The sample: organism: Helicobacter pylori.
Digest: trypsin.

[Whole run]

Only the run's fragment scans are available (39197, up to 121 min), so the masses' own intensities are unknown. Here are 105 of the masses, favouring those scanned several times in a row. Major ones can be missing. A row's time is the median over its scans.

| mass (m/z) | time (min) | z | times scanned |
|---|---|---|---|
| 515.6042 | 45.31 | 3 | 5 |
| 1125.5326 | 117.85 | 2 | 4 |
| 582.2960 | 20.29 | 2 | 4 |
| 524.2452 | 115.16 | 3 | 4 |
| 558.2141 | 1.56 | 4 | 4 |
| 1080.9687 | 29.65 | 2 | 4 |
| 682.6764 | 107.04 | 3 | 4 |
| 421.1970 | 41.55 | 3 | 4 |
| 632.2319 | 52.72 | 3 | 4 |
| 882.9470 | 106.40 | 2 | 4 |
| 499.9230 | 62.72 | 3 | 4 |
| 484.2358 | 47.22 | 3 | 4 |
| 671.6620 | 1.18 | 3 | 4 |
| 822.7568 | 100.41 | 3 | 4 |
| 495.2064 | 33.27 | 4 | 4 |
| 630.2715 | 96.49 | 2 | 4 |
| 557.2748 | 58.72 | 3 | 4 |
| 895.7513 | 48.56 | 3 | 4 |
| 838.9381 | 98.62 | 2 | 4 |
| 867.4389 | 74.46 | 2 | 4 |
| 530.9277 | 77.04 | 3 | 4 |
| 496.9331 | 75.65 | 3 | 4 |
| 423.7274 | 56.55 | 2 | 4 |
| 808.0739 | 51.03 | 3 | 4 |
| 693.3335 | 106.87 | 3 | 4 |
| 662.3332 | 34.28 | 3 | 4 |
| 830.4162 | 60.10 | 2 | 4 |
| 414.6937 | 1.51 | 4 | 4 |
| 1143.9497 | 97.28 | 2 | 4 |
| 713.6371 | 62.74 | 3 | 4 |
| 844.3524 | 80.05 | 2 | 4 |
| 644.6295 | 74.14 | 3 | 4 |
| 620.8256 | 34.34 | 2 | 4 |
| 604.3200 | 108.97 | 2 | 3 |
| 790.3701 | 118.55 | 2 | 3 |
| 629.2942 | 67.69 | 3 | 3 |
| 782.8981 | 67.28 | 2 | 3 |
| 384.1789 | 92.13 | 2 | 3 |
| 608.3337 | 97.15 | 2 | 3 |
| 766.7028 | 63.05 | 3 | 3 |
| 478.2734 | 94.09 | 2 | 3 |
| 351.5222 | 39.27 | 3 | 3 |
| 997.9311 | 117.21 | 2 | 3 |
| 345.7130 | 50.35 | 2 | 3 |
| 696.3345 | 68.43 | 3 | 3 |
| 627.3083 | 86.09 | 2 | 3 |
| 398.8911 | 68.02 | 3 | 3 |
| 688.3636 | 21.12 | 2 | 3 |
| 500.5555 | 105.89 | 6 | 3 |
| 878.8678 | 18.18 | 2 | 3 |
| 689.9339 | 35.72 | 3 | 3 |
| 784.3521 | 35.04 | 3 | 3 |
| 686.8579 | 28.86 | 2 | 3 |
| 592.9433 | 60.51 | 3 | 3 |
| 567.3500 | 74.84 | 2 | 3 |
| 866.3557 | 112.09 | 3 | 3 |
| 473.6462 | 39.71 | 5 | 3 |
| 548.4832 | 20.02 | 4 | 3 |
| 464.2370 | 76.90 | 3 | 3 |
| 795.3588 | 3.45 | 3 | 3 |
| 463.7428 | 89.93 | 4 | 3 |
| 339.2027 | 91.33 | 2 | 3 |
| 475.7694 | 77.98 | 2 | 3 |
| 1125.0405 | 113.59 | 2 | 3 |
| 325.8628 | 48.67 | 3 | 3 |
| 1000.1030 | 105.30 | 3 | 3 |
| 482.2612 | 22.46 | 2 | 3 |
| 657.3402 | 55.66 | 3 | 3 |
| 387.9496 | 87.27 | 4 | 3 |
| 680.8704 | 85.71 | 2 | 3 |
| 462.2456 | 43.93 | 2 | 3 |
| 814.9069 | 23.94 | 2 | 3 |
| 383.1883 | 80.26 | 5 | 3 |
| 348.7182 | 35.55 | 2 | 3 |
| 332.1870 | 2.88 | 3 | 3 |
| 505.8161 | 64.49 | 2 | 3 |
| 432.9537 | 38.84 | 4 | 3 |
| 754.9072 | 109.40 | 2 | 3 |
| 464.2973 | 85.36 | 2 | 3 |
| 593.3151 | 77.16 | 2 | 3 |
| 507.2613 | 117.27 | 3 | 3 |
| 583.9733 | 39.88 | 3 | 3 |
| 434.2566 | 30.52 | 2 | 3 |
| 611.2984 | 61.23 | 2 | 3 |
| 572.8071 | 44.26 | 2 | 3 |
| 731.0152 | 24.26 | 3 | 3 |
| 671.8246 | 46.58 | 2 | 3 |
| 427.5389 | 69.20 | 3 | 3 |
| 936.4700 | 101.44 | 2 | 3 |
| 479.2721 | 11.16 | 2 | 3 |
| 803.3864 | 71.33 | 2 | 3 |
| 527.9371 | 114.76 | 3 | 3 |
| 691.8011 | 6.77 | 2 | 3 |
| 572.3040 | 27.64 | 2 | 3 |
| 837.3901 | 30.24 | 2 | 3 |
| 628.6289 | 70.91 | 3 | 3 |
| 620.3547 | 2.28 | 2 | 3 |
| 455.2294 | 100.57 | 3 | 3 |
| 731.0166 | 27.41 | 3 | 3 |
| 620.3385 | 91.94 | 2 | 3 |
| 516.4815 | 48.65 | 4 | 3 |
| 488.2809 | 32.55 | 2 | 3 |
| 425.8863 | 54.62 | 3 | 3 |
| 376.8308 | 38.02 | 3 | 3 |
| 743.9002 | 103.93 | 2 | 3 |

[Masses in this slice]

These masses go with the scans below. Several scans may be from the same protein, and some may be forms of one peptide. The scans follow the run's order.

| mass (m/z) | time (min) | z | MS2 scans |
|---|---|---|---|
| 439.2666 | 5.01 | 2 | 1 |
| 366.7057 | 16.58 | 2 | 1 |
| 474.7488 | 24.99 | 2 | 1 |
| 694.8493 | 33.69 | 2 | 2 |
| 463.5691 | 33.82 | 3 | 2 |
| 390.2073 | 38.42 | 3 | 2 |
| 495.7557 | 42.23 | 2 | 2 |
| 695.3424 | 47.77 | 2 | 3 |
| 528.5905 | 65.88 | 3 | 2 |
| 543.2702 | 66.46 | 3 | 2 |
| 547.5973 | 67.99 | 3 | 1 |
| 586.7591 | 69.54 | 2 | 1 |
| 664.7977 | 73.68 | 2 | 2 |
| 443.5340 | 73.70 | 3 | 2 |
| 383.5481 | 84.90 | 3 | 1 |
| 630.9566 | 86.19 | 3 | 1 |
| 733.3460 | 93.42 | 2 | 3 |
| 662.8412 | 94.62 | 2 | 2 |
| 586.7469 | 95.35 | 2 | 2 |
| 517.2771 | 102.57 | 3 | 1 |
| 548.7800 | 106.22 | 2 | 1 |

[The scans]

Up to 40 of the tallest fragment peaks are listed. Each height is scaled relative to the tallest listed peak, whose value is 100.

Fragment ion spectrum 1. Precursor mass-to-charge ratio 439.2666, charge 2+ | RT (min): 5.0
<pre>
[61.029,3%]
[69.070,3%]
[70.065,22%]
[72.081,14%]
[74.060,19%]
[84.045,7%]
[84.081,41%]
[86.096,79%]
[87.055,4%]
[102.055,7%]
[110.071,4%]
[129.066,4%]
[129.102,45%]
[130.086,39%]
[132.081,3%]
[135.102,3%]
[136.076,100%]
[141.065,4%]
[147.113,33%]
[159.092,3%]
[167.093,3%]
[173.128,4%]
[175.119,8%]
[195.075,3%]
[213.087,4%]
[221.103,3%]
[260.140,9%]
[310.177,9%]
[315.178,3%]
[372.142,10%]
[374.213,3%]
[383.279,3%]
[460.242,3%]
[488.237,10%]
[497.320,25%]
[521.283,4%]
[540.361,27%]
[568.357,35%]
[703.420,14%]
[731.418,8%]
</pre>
What it could be:
1) RLINAYK - 0.90
Source protein: Guanylate kinase (gmk, P56103)
Identified fragments:
imm. K-NH3	84.081
imm. L/I	86.096
imm. N	87.055
y(1)-H2O	129.102
y(1)-NH3	130.086
imm. Y	136.076
y(1)	147.113
y(2)	310.177
b(3)	383.279
b(4)	497.320
a(5)	540.361
b(5)	568.357
a(6)	703.420
b(6)	731.418

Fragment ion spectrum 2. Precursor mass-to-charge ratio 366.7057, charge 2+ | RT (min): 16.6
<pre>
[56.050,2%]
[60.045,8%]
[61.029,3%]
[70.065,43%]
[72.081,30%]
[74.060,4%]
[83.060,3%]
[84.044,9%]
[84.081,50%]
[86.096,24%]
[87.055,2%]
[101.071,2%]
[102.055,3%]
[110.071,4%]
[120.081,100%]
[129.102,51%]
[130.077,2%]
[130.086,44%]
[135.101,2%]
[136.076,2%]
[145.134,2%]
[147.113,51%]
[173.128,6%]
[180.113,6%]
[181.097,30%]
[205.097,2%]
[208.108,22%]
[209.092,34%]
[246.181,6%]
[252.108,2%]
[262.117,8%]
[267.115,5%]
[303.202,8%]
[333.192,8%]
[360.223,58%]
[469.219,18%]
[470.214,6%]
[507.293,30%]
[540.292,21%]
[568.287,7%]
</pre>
What it could be:
1) QPFGGVK - 0.99
Source protein: L-glutamate gamma-semialdehyde dehydrogenase (A0A6F8ESG6)
Identified fragments:
imm. P	70.065
imm. V	72.081
imm. Q-NH3	84.044
imm. K-NH3	84.081
a(1)	101.071
imm. F	120.081
y(1)-H2O	129.102
y(1)-NH3	130.086
y(1)	147.113
internal FG	205.097
b(2)-H2O	208.108
b(2)-NH3	209.092
y(2)	246.181
internal FGG	262.117
y(3)	303.202
y(4)	360.223
b(5)-H2O	469.219
y(5)	507.293
b(6)-H2O	568.287

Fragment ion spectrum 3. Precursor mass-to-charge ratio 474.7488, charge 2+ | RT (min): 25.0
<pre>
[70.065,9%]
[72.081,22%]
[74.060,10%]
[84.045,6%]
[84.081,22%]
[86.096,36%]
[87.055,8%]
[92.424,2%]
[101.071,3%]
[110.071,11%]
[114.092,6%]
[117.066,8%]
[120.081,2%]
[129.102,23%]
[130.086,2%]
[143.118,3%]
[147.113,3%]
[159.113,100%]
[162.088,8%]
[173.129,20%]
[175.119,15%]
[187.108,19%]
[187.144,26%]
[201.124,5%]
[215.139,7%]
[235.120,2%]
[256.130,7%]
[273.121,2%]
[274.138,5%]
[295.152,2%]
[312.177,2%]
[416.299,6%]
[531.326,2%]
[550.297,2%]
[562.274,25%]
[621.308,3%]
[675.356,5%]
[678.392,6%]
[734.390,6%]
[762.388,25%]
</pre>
What it could be:
1) SVSISYHR - 0.98
Source protein: L-glutamate gamma-semialdehyde dehydrogenase (A0A6F8ESG6)
Identified fragments:
imm. V	72.081
imm. L/I	86.096
imm. H	110.071
a(2)	159.113
internal SI-CO	173.129
y(1)	175.119
b(2)	187.108
internal SI	201.124
b(3)-H2O	256.130
b(3)	274.138
y(2)-NH3	295.152
y(2)	312.177
y(4)	562.274
y(5)	675.356
y(6)	762.388

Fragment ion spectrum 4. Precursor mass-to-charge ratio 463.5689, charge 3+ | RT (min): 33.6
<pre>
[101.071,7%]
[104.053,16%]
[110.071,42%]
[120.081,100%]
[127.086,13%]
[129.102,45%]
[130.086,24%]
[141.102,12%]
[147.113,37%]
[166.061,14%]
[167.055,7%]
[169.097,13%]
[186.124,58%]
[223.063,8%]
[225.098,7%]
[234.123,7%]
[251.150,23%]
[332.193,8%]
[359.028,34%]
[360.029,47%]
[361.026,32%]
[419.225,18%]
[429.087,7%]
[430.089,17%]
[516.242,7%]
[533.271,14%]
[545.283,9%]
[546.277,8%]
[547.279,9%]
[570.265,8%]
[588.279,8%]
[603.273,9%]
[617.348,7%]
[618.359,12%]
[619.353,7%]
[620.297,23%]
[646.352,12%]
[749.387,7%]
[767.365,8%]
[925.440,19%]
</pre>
What it could be:
1) NVIHSAFSNSGQK - 0.99
Source protein: L-glutamate gamma-semialdehyde dehydrogenase (A0A6F8ESG6)
Identified fragments:
imm. Q	101.071
imm. H	110.071
imm. F	120.081
y(1)-H2O	129.102
y(1)-NH3	130.086
y(1)	147.113
a(2)	186.124
internal HS	225.098
internal IH	251.150
y(3)	332.193
y(4)	419.225
y(5)-NH3	516.242
y(5)	533.271
y(6)-NH3	603.273
y(6)	620.297
y(7)	767.365
y(9)	925.440

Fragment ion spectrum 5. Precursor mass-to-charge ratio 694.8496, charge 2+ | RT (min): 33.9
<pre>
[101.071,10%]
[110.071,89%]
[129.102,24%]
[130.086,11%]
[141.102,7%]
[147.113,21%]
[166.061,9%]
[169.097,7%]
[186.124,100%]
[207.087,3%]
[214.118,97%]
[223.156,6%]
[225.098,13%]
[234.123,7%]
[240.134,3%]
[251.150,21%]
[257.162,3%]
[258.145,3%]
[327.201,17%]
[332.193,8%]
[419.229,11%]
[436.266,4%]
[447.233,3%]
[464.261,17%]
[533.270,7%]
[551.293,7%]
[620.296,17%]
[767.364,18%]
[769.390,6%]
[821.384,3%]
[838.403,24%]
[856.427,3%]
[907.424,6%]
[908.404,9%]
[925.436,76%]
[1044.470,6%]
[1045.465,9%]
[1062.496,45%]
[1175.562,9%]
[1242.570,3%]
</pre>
Same neutral mass as scan 4, at another charge and at about the same time. Shared peaks include that scan's y(1), y(3), y(4), y(5), y(6), y(7) and y(9).
What it could be:
1) NVIHSAFSNSGQK - 0.99
Source protein: L-glutamate gamma-semialdehyde dehydrogenase (A0A6F8ESG6)
Identified fragments:
imm. Q	101.071
imm. H	110.071
y(1)-H2O	129.102
y(1)-NH3	130.086
y(1)	147.113
a(2)	186.124
internal HS-H2O	207.087
b(2)	214.118
internal IH-CO	223.156
internal HS	225.098
internal IH	251.150
y(2)-H2O	257.162
y(2)-NH3	258.145
b(3)	327.201
y(3)	332.193
y(4)	419.229
a(4)	436.266
b(4)-NH3	447.233
b(4)	464.261
y(5)	533.270
b(5)	551.293
y(6)	620.296
y(7)	767.364
b(7)	769.390
y(8)-NH3	821.384
y(8)	838.403
b(8)	856.427
y(9)-H2O	907.424
y(9)-NH3	908.404
y(9)	925.436
y(10)-H2O	1044.470
y(10)-NH3	1045.465
y(10)	1062.496
y(11)	1175.562
b(12)	1242.570

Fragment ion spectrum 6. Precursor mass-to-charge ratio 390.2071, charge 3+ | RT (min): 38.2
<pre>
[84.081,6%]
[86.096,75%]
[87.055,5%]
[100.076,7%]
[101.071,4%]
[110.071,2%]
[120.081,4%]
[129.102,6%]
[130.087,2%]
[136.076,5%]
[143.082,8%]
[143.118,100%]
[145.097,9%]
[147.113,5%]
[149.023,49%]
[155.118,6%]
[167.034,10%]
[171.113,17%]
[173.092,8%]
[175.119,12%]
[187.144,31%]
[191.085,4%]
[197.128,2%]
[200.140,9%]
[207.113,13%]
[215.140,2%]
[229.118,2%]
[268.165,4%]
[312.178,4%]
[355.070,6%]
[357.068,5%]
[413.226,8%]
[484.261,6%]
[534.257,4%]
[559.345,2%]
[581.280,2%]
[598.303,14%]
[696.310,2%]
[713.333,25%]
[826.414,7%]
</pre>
What it could be:
1) GIATLDNATHR - 0.99
Source protein: L-glutamate gamma-semialdehyde dehydrogenase (A0A6F8ESG6)
Identified fragments:
imm. L/I	86.096
imm. N	87.055
imm. H	110.071
a(2)	143.118
internal AT-CO	145.097
b(2)	171.113
internal AT	173.092
y(1)	175.119
internal TL-CO	187.144
internal TL-H2O	197.128
y(3)++	207.113
internal TL	215.140
internal LD	229.118
y(2)	312.178
y(3)	413.226
y(4)	484.261
y(5)-NH3	581.280
y(5)	598.303
y(6)-NH3	696.310
y(6)	713.333
y(7)	826.414

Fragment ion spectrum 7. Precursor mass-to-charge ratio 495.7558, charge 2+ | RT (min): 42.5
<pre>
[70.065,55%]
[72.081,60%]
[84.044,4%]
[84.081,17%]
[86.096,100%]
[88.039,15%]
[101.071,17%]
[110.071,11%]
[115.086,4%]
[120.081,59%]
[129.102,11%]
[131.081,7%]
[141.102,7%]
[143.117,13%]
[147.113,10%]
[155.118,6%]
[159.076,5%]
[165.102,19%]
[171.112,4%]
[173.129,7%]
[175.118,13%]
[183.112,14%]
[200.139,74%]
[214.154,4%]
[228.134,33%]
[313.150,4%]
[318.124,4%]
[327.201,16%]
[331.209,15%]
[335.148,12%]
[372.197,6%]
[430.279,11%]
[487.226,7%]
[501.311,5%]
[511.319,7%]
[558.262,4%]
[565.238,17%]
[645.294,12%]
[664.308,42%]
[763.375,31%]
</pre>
What it could be:
1) NLVVTEC(cam)R - 0.99
Source protein: Small ribosomal subunit protein bS21 (rpsU, P56028)
Identified fragments:
imm. V	72.081
imm. E-H2O	84.044
imm. L/I	86.096
y(1)	175.118
a(2)	200.139
b(2)	228.134
y(2)-NH3	318.124
b(3)	327.201
y(2)	335.148
y(4)	565.238
y(5)	664.308
y(6)	763.375

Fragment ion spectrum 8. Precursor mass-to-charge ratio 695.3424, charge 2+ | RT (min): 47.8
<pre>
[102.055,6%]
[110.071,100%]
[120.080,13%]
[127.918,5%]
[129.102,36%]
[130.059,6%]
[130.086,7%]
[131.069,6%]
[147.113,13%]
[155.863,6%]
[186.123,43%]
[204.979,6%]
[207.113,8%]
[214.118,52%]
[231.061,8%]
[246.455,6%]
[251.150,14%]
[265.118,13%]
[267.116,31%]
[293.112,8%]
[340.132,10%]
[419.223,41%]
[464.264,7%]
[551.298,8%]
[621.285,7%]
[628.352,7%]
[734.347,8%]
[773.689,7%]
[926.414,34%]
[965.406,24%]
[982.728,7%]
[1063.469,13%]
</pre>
Against scan 4, the neutral mass is about 0.99 Da heavier. Shared peaks include that scan's y(1) and y(4). Moved by the same mass: scan 4's y(6) to 621.285, y(9) to 926.414.
What it could be:
1) NVIHSAFSN(deam)SGQK - 0.95
Source protein: L-glutamate gamma-semialdehyde dehydrogenase (A0A6F8ESG6)
Identified fragments:
imm. H	110.071
imm. F	120.080
y(1)-H2O	129.102
y(1)-NH3	130.086
y(1)	147.113
a(2)	186.123
b(2)	214.118
internal IH	251.150
y(4)	419.223
b(4)	464.264
b(5)	551.298
y(6)	621.285
y(9)	926.414
y(10)	1063.469

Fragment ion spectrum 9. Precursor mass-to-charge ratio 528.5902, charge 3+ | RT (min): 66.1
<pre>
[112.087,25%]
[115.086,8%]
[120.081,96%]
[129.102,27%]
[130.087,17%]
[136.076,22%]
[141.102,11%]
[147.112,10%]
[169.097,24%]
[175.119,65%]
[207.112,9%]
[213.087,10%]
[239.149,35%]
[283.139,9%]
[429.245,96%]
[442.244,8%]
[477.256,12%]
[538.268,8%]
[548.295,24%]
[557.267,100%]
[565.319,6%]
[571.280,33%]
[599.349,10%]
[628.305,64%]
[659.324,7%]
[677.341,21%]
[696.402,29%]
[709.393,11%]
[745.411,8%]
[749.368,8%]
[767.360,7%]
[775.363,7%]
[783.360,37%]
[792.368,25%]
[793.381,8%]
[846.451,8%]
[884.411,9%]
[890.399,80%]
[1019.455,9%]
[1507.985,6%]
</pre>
What it could be:
1) VREGDAFDEAYRR - 0.99
Source protein: Small ribosomal subunit protein bS21 (rpsU, P56028)
Identified fragments:
imm. R-NH3	112.087
b(2)-NH3++	120.081
imm. Y	136.076
y(1)	175.119
b(2)-NH3	239.149
b(4)	442.244
y(3)-NH3	477.256
y(4)-NH3	548.295
b(5)	557.267
y(4)	565.319
b(6)	628.305
y(5)-NH3	677.341
y(6)-NH3	792.368
b(8)	890.399

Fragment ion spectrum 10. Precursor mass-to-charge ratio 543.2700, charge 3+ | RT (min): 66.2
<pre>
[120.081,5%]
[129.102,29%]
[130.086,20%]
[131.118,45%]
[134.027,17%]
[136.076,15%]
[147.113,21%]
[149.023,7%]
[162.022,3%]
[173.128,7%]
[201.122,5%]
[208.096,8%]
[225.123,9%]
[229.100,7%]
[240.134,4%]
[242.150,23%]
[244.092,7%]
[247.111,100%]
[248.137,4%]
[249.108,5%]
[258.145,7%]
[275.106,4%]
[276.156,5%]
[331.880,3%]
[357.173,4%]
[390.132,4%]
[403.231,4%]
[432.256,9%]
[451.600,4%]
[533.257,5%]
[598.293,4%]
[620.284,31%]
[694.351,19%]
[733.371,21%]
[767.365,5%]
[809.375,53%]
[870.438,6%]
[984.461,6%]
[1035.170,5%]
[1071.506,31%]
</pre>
What it could be:
1) LQDSISNHLSEQEK - 0.99
Source protein: L-glutamate gamma-semialdehyde dehydrogenase (A0A6F8ESG6)
Identified fragments:
y(1)-H2O	129.102
y(1)-NH3	130.086
y(1)	147.113
b(2)-NH3	225.123
b(2)	242.150
y(2)-H2O	258.145
y(2)	276.156
b(3)	357.173
y(4)	533.257
y(5)	620.284
y(6)	733.371
y(7)	870.438
y(8)	984.461
y(9)	1071.506

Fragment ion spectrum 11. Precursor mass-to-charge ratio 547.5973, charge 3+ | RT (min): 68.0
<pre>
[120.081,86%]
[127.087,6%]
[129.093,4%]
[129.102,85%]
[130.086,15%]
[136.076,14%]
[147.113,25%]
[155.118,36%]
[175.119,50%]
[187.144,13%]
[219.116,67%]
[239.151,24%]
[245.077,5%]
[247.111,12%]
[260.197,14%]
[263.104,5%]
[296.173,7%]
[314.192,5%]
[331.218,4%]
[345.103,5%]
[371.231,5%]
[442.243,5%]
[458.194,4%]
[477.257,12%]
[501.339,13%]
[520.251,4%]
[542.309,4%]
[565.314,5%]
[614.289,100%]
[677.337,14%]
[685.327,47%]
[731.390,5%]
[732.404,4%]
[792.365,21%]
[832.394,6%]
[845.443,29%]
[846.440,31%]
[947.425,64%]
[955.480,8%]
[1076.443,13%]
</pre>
What it could be:
1) (cam)-VREGDAFDEAYRR - 0.40
2) VRE(cam)GDAFDEAYRR - 0.15
3) VREGD(cam)AFDEAYRR - 0.15
4) another sequence or form - 0.30
Source protein: Small ribosomal subunit protein bS21 (rpsU, P56028), if the peptide is right
Identified fragments (best match):
imm. F	120.081
a(1)	129.102
imm. Y	136.076
y(1)	175.119
internal DE	245.077
internal FD	263.104
b(2)-NH3	296.173
y(2)-NH3	314.192
y(2)	331.218
b(3)	442.243
y(3)-NH3	477.257
internal EAYR	520.251
y(4)	565.314
b(5)	614.289
y(5)-NH3	677.337
b(6)	685.327
y(6)-NH3	792.365
b(7)	832.394
b(8)	947.425
b(9)	1076.443

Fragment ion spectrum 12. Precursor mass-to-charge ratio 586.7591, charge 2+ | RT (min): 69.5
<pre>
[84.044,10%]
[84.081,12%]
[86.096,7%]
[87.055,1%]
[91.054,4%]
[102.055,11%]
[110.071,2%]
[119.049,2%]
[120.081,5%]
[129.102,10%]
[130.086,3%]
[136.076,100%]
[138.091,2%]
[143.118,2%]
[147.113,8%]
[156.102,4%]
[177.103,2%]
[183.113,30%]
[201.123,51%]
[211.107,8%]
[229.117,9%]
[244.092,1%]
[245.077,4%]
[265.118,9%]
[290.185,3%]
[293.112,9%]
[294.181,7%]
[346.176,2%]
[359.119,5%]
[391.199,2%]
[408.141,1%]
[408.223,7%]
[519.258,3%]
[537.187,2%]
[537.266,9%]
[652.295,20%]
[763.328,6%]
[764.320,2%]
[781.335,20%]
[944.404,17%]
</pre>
What it could be:
1) EVYEDENFK - 0.99
Source protein: L-glutamate gamma-semialdehyde dehydrogenase (A0A6F8ESG6)
Identified fragments:
imm. E-H2O	84.044
imm. K-NH3	84.081
imm. N	87.055
a(1)	102.055
imm. F	120.081
y(1)-H2O	129.102
y(1)-NH3	130.086
imm. Y	136.076
y(1)	147.113
a(2)	201.123
b(2)-H2O	211.107
b(2)	229.117
internal EN	244.092
internal ED	245.077
internal YE-CO	265.118
internal YE	293.112
y(2)	294.181
internal DEN	359.119
y(3)-NH3	391.199
internal YED	408.141
y(3)	408.223
y(4)-H2O	519.258
y(4)	537.266
y(5)	652.295
y(6)-H2O	763.328
y(6)	781.335
y(7)	944.404

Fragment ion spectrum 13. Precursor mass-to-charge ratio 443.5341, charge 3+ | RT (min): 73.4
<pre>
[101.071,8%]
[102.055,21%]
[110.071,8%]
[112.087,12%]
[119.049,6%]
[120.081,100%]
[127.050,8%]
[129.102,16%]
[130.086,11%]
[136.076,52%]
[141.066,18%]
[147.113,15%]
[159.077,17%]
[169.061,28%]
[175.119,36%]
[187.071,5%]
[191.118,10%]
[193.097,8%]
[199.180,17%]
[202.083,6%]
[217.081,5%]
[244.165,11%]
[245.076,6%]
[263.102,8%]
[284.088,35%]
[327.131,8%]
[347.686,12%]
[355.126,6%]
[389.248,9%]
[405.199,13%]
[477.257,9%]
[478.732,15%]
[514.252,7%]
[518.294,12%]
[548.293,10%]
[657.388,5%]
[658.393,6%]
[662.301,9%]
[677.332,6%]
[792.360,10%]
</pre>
What it could be:
1) EGDAFDEAYRR - 0.99
Source protein: Small ribosomal subunit protein bS21 (rpsU, P56028)
Identified fragments:
a(1)	102.055
imm. R-NH3	112.087
imm. F	120.081
imm. Y	136.076
a(2)	159.077
b(2)-H2O	169.061
y(1)	175.119
b(2)	187.071
internal DE-CO	217.081
internal DE	245.076
internal FD	263.102
b(3)-H2O	284.088
y(5)++	347.686
b(4)-H2O	355.126
y(6)++	405.199
y(3)-NH3	477.257
y(7)++	478.732
y(8)++	514.252
y(4)-NH3	548.293
y(5)-NH3	677.332
y(6)-NH3	792.360

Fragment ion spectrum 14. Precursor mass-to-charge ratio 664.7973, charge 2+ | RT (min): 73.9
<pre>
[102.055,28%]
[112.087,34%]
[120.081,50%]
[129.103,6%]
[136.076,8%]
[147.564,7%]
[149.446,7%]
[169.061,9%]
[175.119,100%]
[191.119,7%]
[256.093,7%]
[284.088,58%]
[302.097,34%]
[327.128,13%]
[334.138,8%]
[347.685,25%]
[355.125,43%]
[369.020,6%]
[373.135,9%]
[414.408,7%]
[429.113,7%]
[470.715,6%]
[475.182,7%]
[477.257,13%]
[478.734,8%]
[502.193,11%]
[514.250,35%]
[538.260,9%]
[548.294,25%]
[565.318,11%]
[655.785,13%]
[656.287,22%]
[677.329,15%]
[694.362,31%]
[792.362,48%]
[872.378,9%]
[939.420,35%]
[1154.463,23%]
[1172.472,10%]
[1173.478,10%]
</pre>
The same neutral mass as scan 13, in a different charge state. The peaks in common include scan 13's y(1), y(5)++, y(7)++ and y(8)++.
What it could be:
1) EGDAFDEAYRR - 0.98
Source protein: Small ribosomal subunit protein bS21 (rpsU, P56028)
Identified fragments:
a(1)	102.055
imm. R-NH3	112.087
imm. F	120.081
imm. Y	136.076
b(2)-H2O	169.061
y(1)	175.119
b(3)-H2O	284.088
b(3)	302.097
internal DAF	334.138
y(5)++	347.685
b(4)-H2O	355.125
b(4)	373.135
y(3)-NH3	477.257
y(7)++	478.734
b(5)-H2O	502.193
y(8)++	514.250
y(4)-NH3	548.294
y(4)	565.318
p-H2O++	655.785
p-NH3++	656.287
y(5)-NH3	677.329
y(5)	694.362
y(6)-NH3	792.362
y(7)-NH3	939.420
b(10)	1154.463

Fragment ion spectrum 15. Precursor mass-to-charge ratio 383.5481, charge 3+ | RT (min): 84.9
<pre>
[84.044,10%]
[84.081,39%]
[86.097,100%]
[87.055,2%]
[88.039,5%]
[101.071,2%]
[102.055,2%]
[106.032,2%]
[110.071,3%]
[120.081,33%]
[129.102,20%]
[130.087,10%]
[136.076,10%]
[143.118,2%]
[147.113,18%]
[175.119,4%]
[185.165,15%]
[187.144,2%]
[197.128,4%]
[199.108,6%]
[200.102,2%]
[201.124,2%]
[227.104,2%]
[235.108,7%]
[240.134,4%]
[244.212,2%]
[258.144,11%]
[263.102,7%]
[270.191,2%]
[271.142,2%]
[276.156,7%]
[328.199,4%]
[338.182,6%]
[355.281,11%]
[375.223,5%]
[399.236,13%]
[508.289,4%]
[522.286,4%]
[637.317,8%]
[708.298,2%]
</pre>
What it could be:
1) KAQALDFVEK - 0.99
Source protein: ABC transporter ATP-binding protein (HG562_02060, A0AAE7PEM3)
Identified fragments:
imm. E-H2O	84.044
imm. K-NH3	84.081
imm. L/I	86.097
imm. D	88.039
imm. Q	101.071
imm. E	102.055
imm. F	120.081
y(1)-H2O	129.102
y(1)-NH3	130.087
y(1)	147.113
internal AQ	200.102
internal DF-CO	235.108
y(2)-H2O	258.144
internal DF	263.102
internal AQA	271.142
y(2)	276.156
b(3)	328.199
y(3)	375.223
b(4)	399.236
y(4)	522.286
y(5)	637.317

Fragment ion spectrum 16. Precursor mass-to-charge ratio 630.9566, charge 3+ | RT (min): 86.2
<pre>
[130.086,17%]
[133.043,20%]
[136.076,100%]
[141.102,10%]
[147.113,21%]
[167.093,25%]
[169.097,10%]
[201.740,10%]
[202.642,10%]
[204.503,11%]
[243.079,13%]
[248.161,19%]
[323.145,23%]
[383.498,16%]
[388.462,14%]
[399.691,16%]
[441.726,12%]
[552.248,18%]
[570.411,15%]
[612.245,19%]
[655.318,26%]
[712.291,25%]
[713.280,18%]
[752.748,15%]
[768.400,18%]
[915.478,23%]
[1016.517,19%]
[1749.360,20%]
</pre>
What it could be:
1) (cam)-HQTQC(cam)YTFLDHQQK - 0.60
2) H(cam)QTQC(cam)YTFLDHQQK - 0.15
3) another sequence or form - 0.25
Source protein: 3,4-dihydroxy-2-butanone 4-phosphate synthase (ribB, Q9L3S1), if the peptide is right
Identified fragments (best match):
y(1)-NH3	130.086
imm. C(cam)	133.043
imm. Y	136.076
y(1)	147.113
a(1)	167.093
b(2)	323.145
b(4)	552.248
y(5)	655.318
b(5)	712.291
y(6)	768.400
y(7)	915.478
y(8)	1016.517

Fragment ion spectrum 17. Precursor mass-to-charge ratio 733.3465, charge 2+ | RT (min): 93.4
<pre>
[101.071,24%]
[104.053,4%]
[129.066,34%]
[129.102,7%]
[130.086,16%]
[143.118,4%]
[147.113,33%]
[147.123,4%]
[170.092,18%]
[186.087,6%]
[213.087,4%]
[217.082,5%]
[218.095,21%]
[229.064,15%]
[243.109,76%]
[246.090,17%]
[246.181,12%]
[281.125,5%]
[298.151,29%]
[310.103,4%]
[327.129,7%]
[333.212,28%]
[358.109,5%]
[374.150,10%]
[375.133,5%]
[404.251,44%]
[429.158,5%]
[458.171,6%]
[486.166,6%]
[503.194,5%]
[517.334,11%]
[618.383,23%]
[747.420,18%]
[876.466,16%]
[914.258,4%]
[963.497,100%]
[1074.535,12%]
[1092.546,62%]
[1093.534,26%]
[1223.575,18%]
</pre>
What it could be:
1) GANMESEETIASVK - 0.99
Source protein: L-glutamate gamma-semialdehyde dehydrogenase (A0A6F8ESG6)
Identified fragments:
a(2)	101.071
imm. M	104.053
b(2)	129.066
y(1)-H2O	129.102
y(1)-NH3	130.086
y(1)	147.113
internal AN	186.087
internal ES	217.082
internal NM-CO	218.095
b(3)	243.109
internal NM	246.090
y(2)	246.181
y(3)	333.212
b(4)	374.150
internal NME	375.133
y(4)	404.251
b(5)-NH3	486.166
b(5)	503.194
y(5)	517.334
y(6)	618.383
y(7)	747.420
y(8)	876.466
y(9)	963.497
y(10)-H2O	1074.535
y(10)	1092.546
y(11)	1223.575

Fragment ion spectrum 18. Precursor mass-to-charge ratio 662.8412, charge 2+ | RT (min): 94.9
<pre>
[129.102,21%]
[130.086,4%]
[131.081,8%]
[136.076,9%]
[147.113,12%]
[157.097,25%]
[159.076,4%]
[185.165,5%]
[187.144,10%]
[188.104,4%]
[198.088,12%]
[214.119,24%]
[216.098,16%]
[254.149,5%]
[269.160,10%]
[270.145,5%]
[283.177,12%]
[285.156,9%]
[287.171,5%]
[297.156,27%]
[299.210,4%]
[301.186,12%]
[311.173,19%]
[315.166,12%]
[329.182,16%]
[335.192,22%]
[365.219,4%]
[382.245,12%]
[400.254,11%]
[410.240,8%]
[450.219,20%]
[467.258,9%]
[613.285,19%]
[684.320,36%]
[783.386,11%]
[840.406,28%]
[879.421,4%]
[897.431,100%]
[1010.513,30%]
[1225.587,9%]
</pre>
What it could be:
1) VGGTIGGVAYDSTK - 0.99
Source protein: Outer membrane beta-barrel protein HofB (hofB, A0AAW9KRG7)
Identified fragments:
a(2)	129.102
y(1)-NH3	130.086
internal GT-CO	131.081
imm. Y	136.076
y(1)	147.113
b(2)	157.097
internal GT	159.076
internal GGT-H2O	198.088
b(3)	214.119
internal GGT	216.098
internal GGVA	285.156
a(4)	287.171
b(4)-H2O	297.156
b(4)	315.166
internal GGTI	329.182
y(3)	335.192
b(5)-H2O	410.240
y(4)	450.219
b(6)-H2O	467.258
y(5)	613.285
y(6)	684.320
y(7)	783.386
y(8)	840.406
y(9)-H2O	879.421
y(9)	897.431
y(10)	1010.513

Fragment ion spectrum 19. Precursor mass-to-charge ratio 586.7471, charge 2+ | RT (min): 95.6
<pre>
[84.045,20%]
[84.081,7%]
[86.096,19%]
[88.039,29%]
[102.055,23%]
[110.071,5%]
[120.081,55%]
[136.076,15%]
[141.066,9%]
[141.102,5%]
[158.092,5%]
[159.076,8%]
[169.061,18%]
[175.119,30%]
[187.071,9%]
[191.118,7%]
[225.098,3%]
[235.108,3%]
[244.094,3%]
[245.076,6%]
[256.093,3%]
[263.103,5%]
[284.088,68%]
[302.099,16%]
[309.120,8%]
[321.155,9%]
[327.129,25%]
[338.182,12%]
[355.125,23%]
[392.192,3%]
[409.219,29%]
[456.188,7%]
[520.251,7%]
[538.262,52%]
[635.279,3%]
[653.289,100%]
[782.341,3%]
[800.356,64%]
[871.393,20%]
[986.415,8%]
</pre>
Against scan 14, this peptide measures about 156.10 Da lighter. Recurring here: that scan's b(3) and y(1). Moved by the same mass: scan 14's y(4) to 409.219 (y(3) here), y(5) to 538.262 (y(4) here).
What it could be:
1) EGDAFDEAYR - 0.99
Source protein: Small ribosomal subunit protein bS21 (rpsU, P56028)
Identified fragments:
imm. E-H2O	84.045
imm. D	88.039
a(1)	102.055
imm. F	120.081
imm. Y	136.076
y(1)-NH3	158.092
a(2)	159.076
b(2)-H2O	169.061
y(1)	175.119
b(2)	187.071
internal AY	235.108
internal GDA	244.094
internal DE	245.076
internal FD	263.103
b(3)-H2O	284.088
b(3)	302.099
y(2)-NH3	321.155
y(2)	338.182
b(4)-H2O	355.125
y(3)-NH3	392.192
y(3)	409.219
y(4)-H2O	520.251
y(4)	538.262
y(5)-H2O	635.279
y(5)	653.289
y(6)-H2O	782.341
y(6)	800.356
y(7)	871.393
y(8)	986.415

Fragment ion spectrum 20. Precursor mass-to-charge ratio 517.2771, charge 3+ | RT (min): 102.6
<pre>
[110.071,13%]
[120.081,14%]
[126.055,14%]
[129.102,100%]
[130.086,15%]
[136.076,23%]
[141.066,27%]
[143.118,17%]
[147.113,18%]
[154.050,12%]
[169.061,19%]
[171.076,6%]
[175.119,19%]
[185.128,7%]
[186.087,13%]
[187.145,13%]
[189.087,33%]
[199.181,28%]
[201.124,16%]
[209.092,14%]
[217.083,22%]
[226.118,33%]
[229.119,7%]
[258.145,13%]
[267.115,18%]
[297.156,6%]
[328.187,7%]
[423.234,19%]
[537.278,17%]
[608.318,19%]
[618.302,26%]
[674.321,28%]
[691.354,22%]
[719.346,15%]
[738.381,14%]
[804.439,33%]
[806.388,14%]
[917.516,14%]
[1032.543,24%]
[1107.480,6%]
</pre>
What it could be: unidentified

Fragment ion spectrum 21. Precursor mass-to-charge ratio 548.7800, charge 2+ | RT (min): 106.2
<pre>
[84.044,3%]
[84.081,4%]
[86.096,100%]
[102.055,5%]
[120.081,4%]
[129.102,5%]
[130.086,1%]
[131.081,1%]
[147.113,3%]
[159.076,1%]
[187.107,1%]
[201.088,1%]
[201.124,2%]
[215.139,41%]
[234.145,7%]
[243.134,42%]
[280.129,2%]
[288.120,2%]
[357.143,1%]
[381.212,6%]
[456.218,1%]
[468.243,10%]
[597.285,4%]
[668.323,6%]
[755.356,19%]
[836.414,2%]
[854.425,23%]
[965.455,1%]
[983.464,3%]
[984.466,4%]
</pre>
What it could be:
1) IEVSAESFSK - 0.99
Source protein: Outer membrane beta-barrel protein HofB (hofB, A0AAW9KRG7)
Identified fragments:
imm. E-H2O	84.044
imm. K-NH3	84.081
imm. L/I	86.096
imm. E	102.055
imm. F	120.081
y(1)-H2O	129.102
y(1)-NH3	130.086
internal SA-CO	131.081
y(1)	147.113
internal SA	159.076
internal VS	187.107
internal AE	201.088
a(2)	215.139
y(2)	234.145
b(2)	243.134
internal SAE	288.120
y(3)	381.212
y(4)	468.243
y(5)	597.285
y(6)	668.323
y(7)	755.356
y(8)-H2O	836.414
y(8)	854.425
y(9)-H2O	965.455
y(9)	983.464
y(9) isotope	984.466

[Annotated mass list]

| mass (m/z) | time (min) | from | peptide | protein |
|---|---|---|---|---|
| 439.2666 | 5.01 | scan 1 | RLINAYK | gmk |
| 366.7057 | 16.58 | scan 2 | QPFGGVK | L-glutamate gamma-semialdehyde dehydrogenase (A0A6F8ESG6) |
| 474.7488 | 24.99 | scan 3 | SVSISYHR | L-glutamate gamma-semialdehyde dehydrogenase (A0A6F8ESG6) |
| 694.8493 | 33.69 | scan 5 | NVIHSAFSNSGQK | L-glutamate gamma-semialdehyde dehydrogenase (A0A6F8ESG6) |
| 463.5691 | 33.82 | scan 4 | NVIHSAFSNSGQK | L-glutamate gamma-semialdehyde dehydrogenase (A0A6F8ESG6) |
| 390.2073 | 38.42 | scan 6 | GIATLDNATHR | L-glutamate gamma-semialdehyde dehydrogenase (A0A6F8ESG6) |
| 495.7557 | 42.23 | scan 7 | NLVVTEC(cam)R | rpsU |
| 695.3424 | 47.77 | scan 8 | NVIHSAFSN(deam)SGQK | L-glutamate gamma-semialdehyde dehydrogenase (A0A6F8ESG6) |
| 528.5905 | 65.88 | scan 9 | VREGDAFDEAYRR | rpsU |
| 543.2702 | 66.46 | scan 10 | LQDSISNHLSEQEK | L-glutamate gamma-semialdehyde dehydrogenase (A0A6F8ESG6) |
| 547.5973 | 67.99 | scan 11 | (cam)-VREGDAFDEAYRR (only a guess) | rpsU, if the peptide is right |
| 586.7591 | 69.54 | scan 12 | EVYEDENFK | L-glutamate gamma-semialdehyde dehydrogenase (A0A6F8ESG6) |
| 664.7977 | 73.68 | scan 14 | EGDAFDEAYRR | rpsU |
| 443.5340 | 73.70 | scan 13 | EGDAFDEAYRR | rpsU |
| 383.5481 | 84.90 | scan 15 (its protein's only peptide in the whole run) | KAQALDFVEK | ABC transporter ATP-binding protein (A0AAE7PEM3) (rests on one peptide) |
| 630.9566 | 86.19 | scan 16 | (cam)-HQTQC(cam)YTFLDHQQK (uncertain) | ribB, if the peptide is right |
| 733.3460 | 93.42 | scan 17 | GANMESEETIASVK | L-glutamate gamma-semialdehyde dehydrogenase (A0A6F8ESG6) |
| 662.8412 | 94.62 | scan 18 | VGGTIGGVAYDSTK | hofB |
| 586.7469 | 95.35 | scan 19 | EGDAFDEAYR | rpsU |
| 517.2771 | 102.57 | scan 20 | not assigned | - |
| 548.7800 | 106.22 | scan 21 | IEVSAESFSK | hofB |

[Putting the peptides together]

- Scans 2, 3, 4, 5, 6, 8, 10, 12 and 17: 7 peptides of L-glutamate gamma-semialdehyde dehydrogenase (A0A6F8ESG6). These scans cover residues 15-28, 289-302, 447-457, 761-773, 785-793, 937-943 and 1156-1163 of its 1185 residues.
- Scans 7, 9, 13, 14 and 19: 4 peptides of Small ribosomal subunit protein bS21 (rpsU, P56028). These scans cover residues 6-18 and 26-33 of its 70 residues. Scan 11 may belong here too.
- Scans 18 and 21: 2 peptides of Outer membrane beta-barrel protein HofB (hofB, A0AAW9KRG7). These scans cover residues 31-40 and 89-102 of its 479 residues.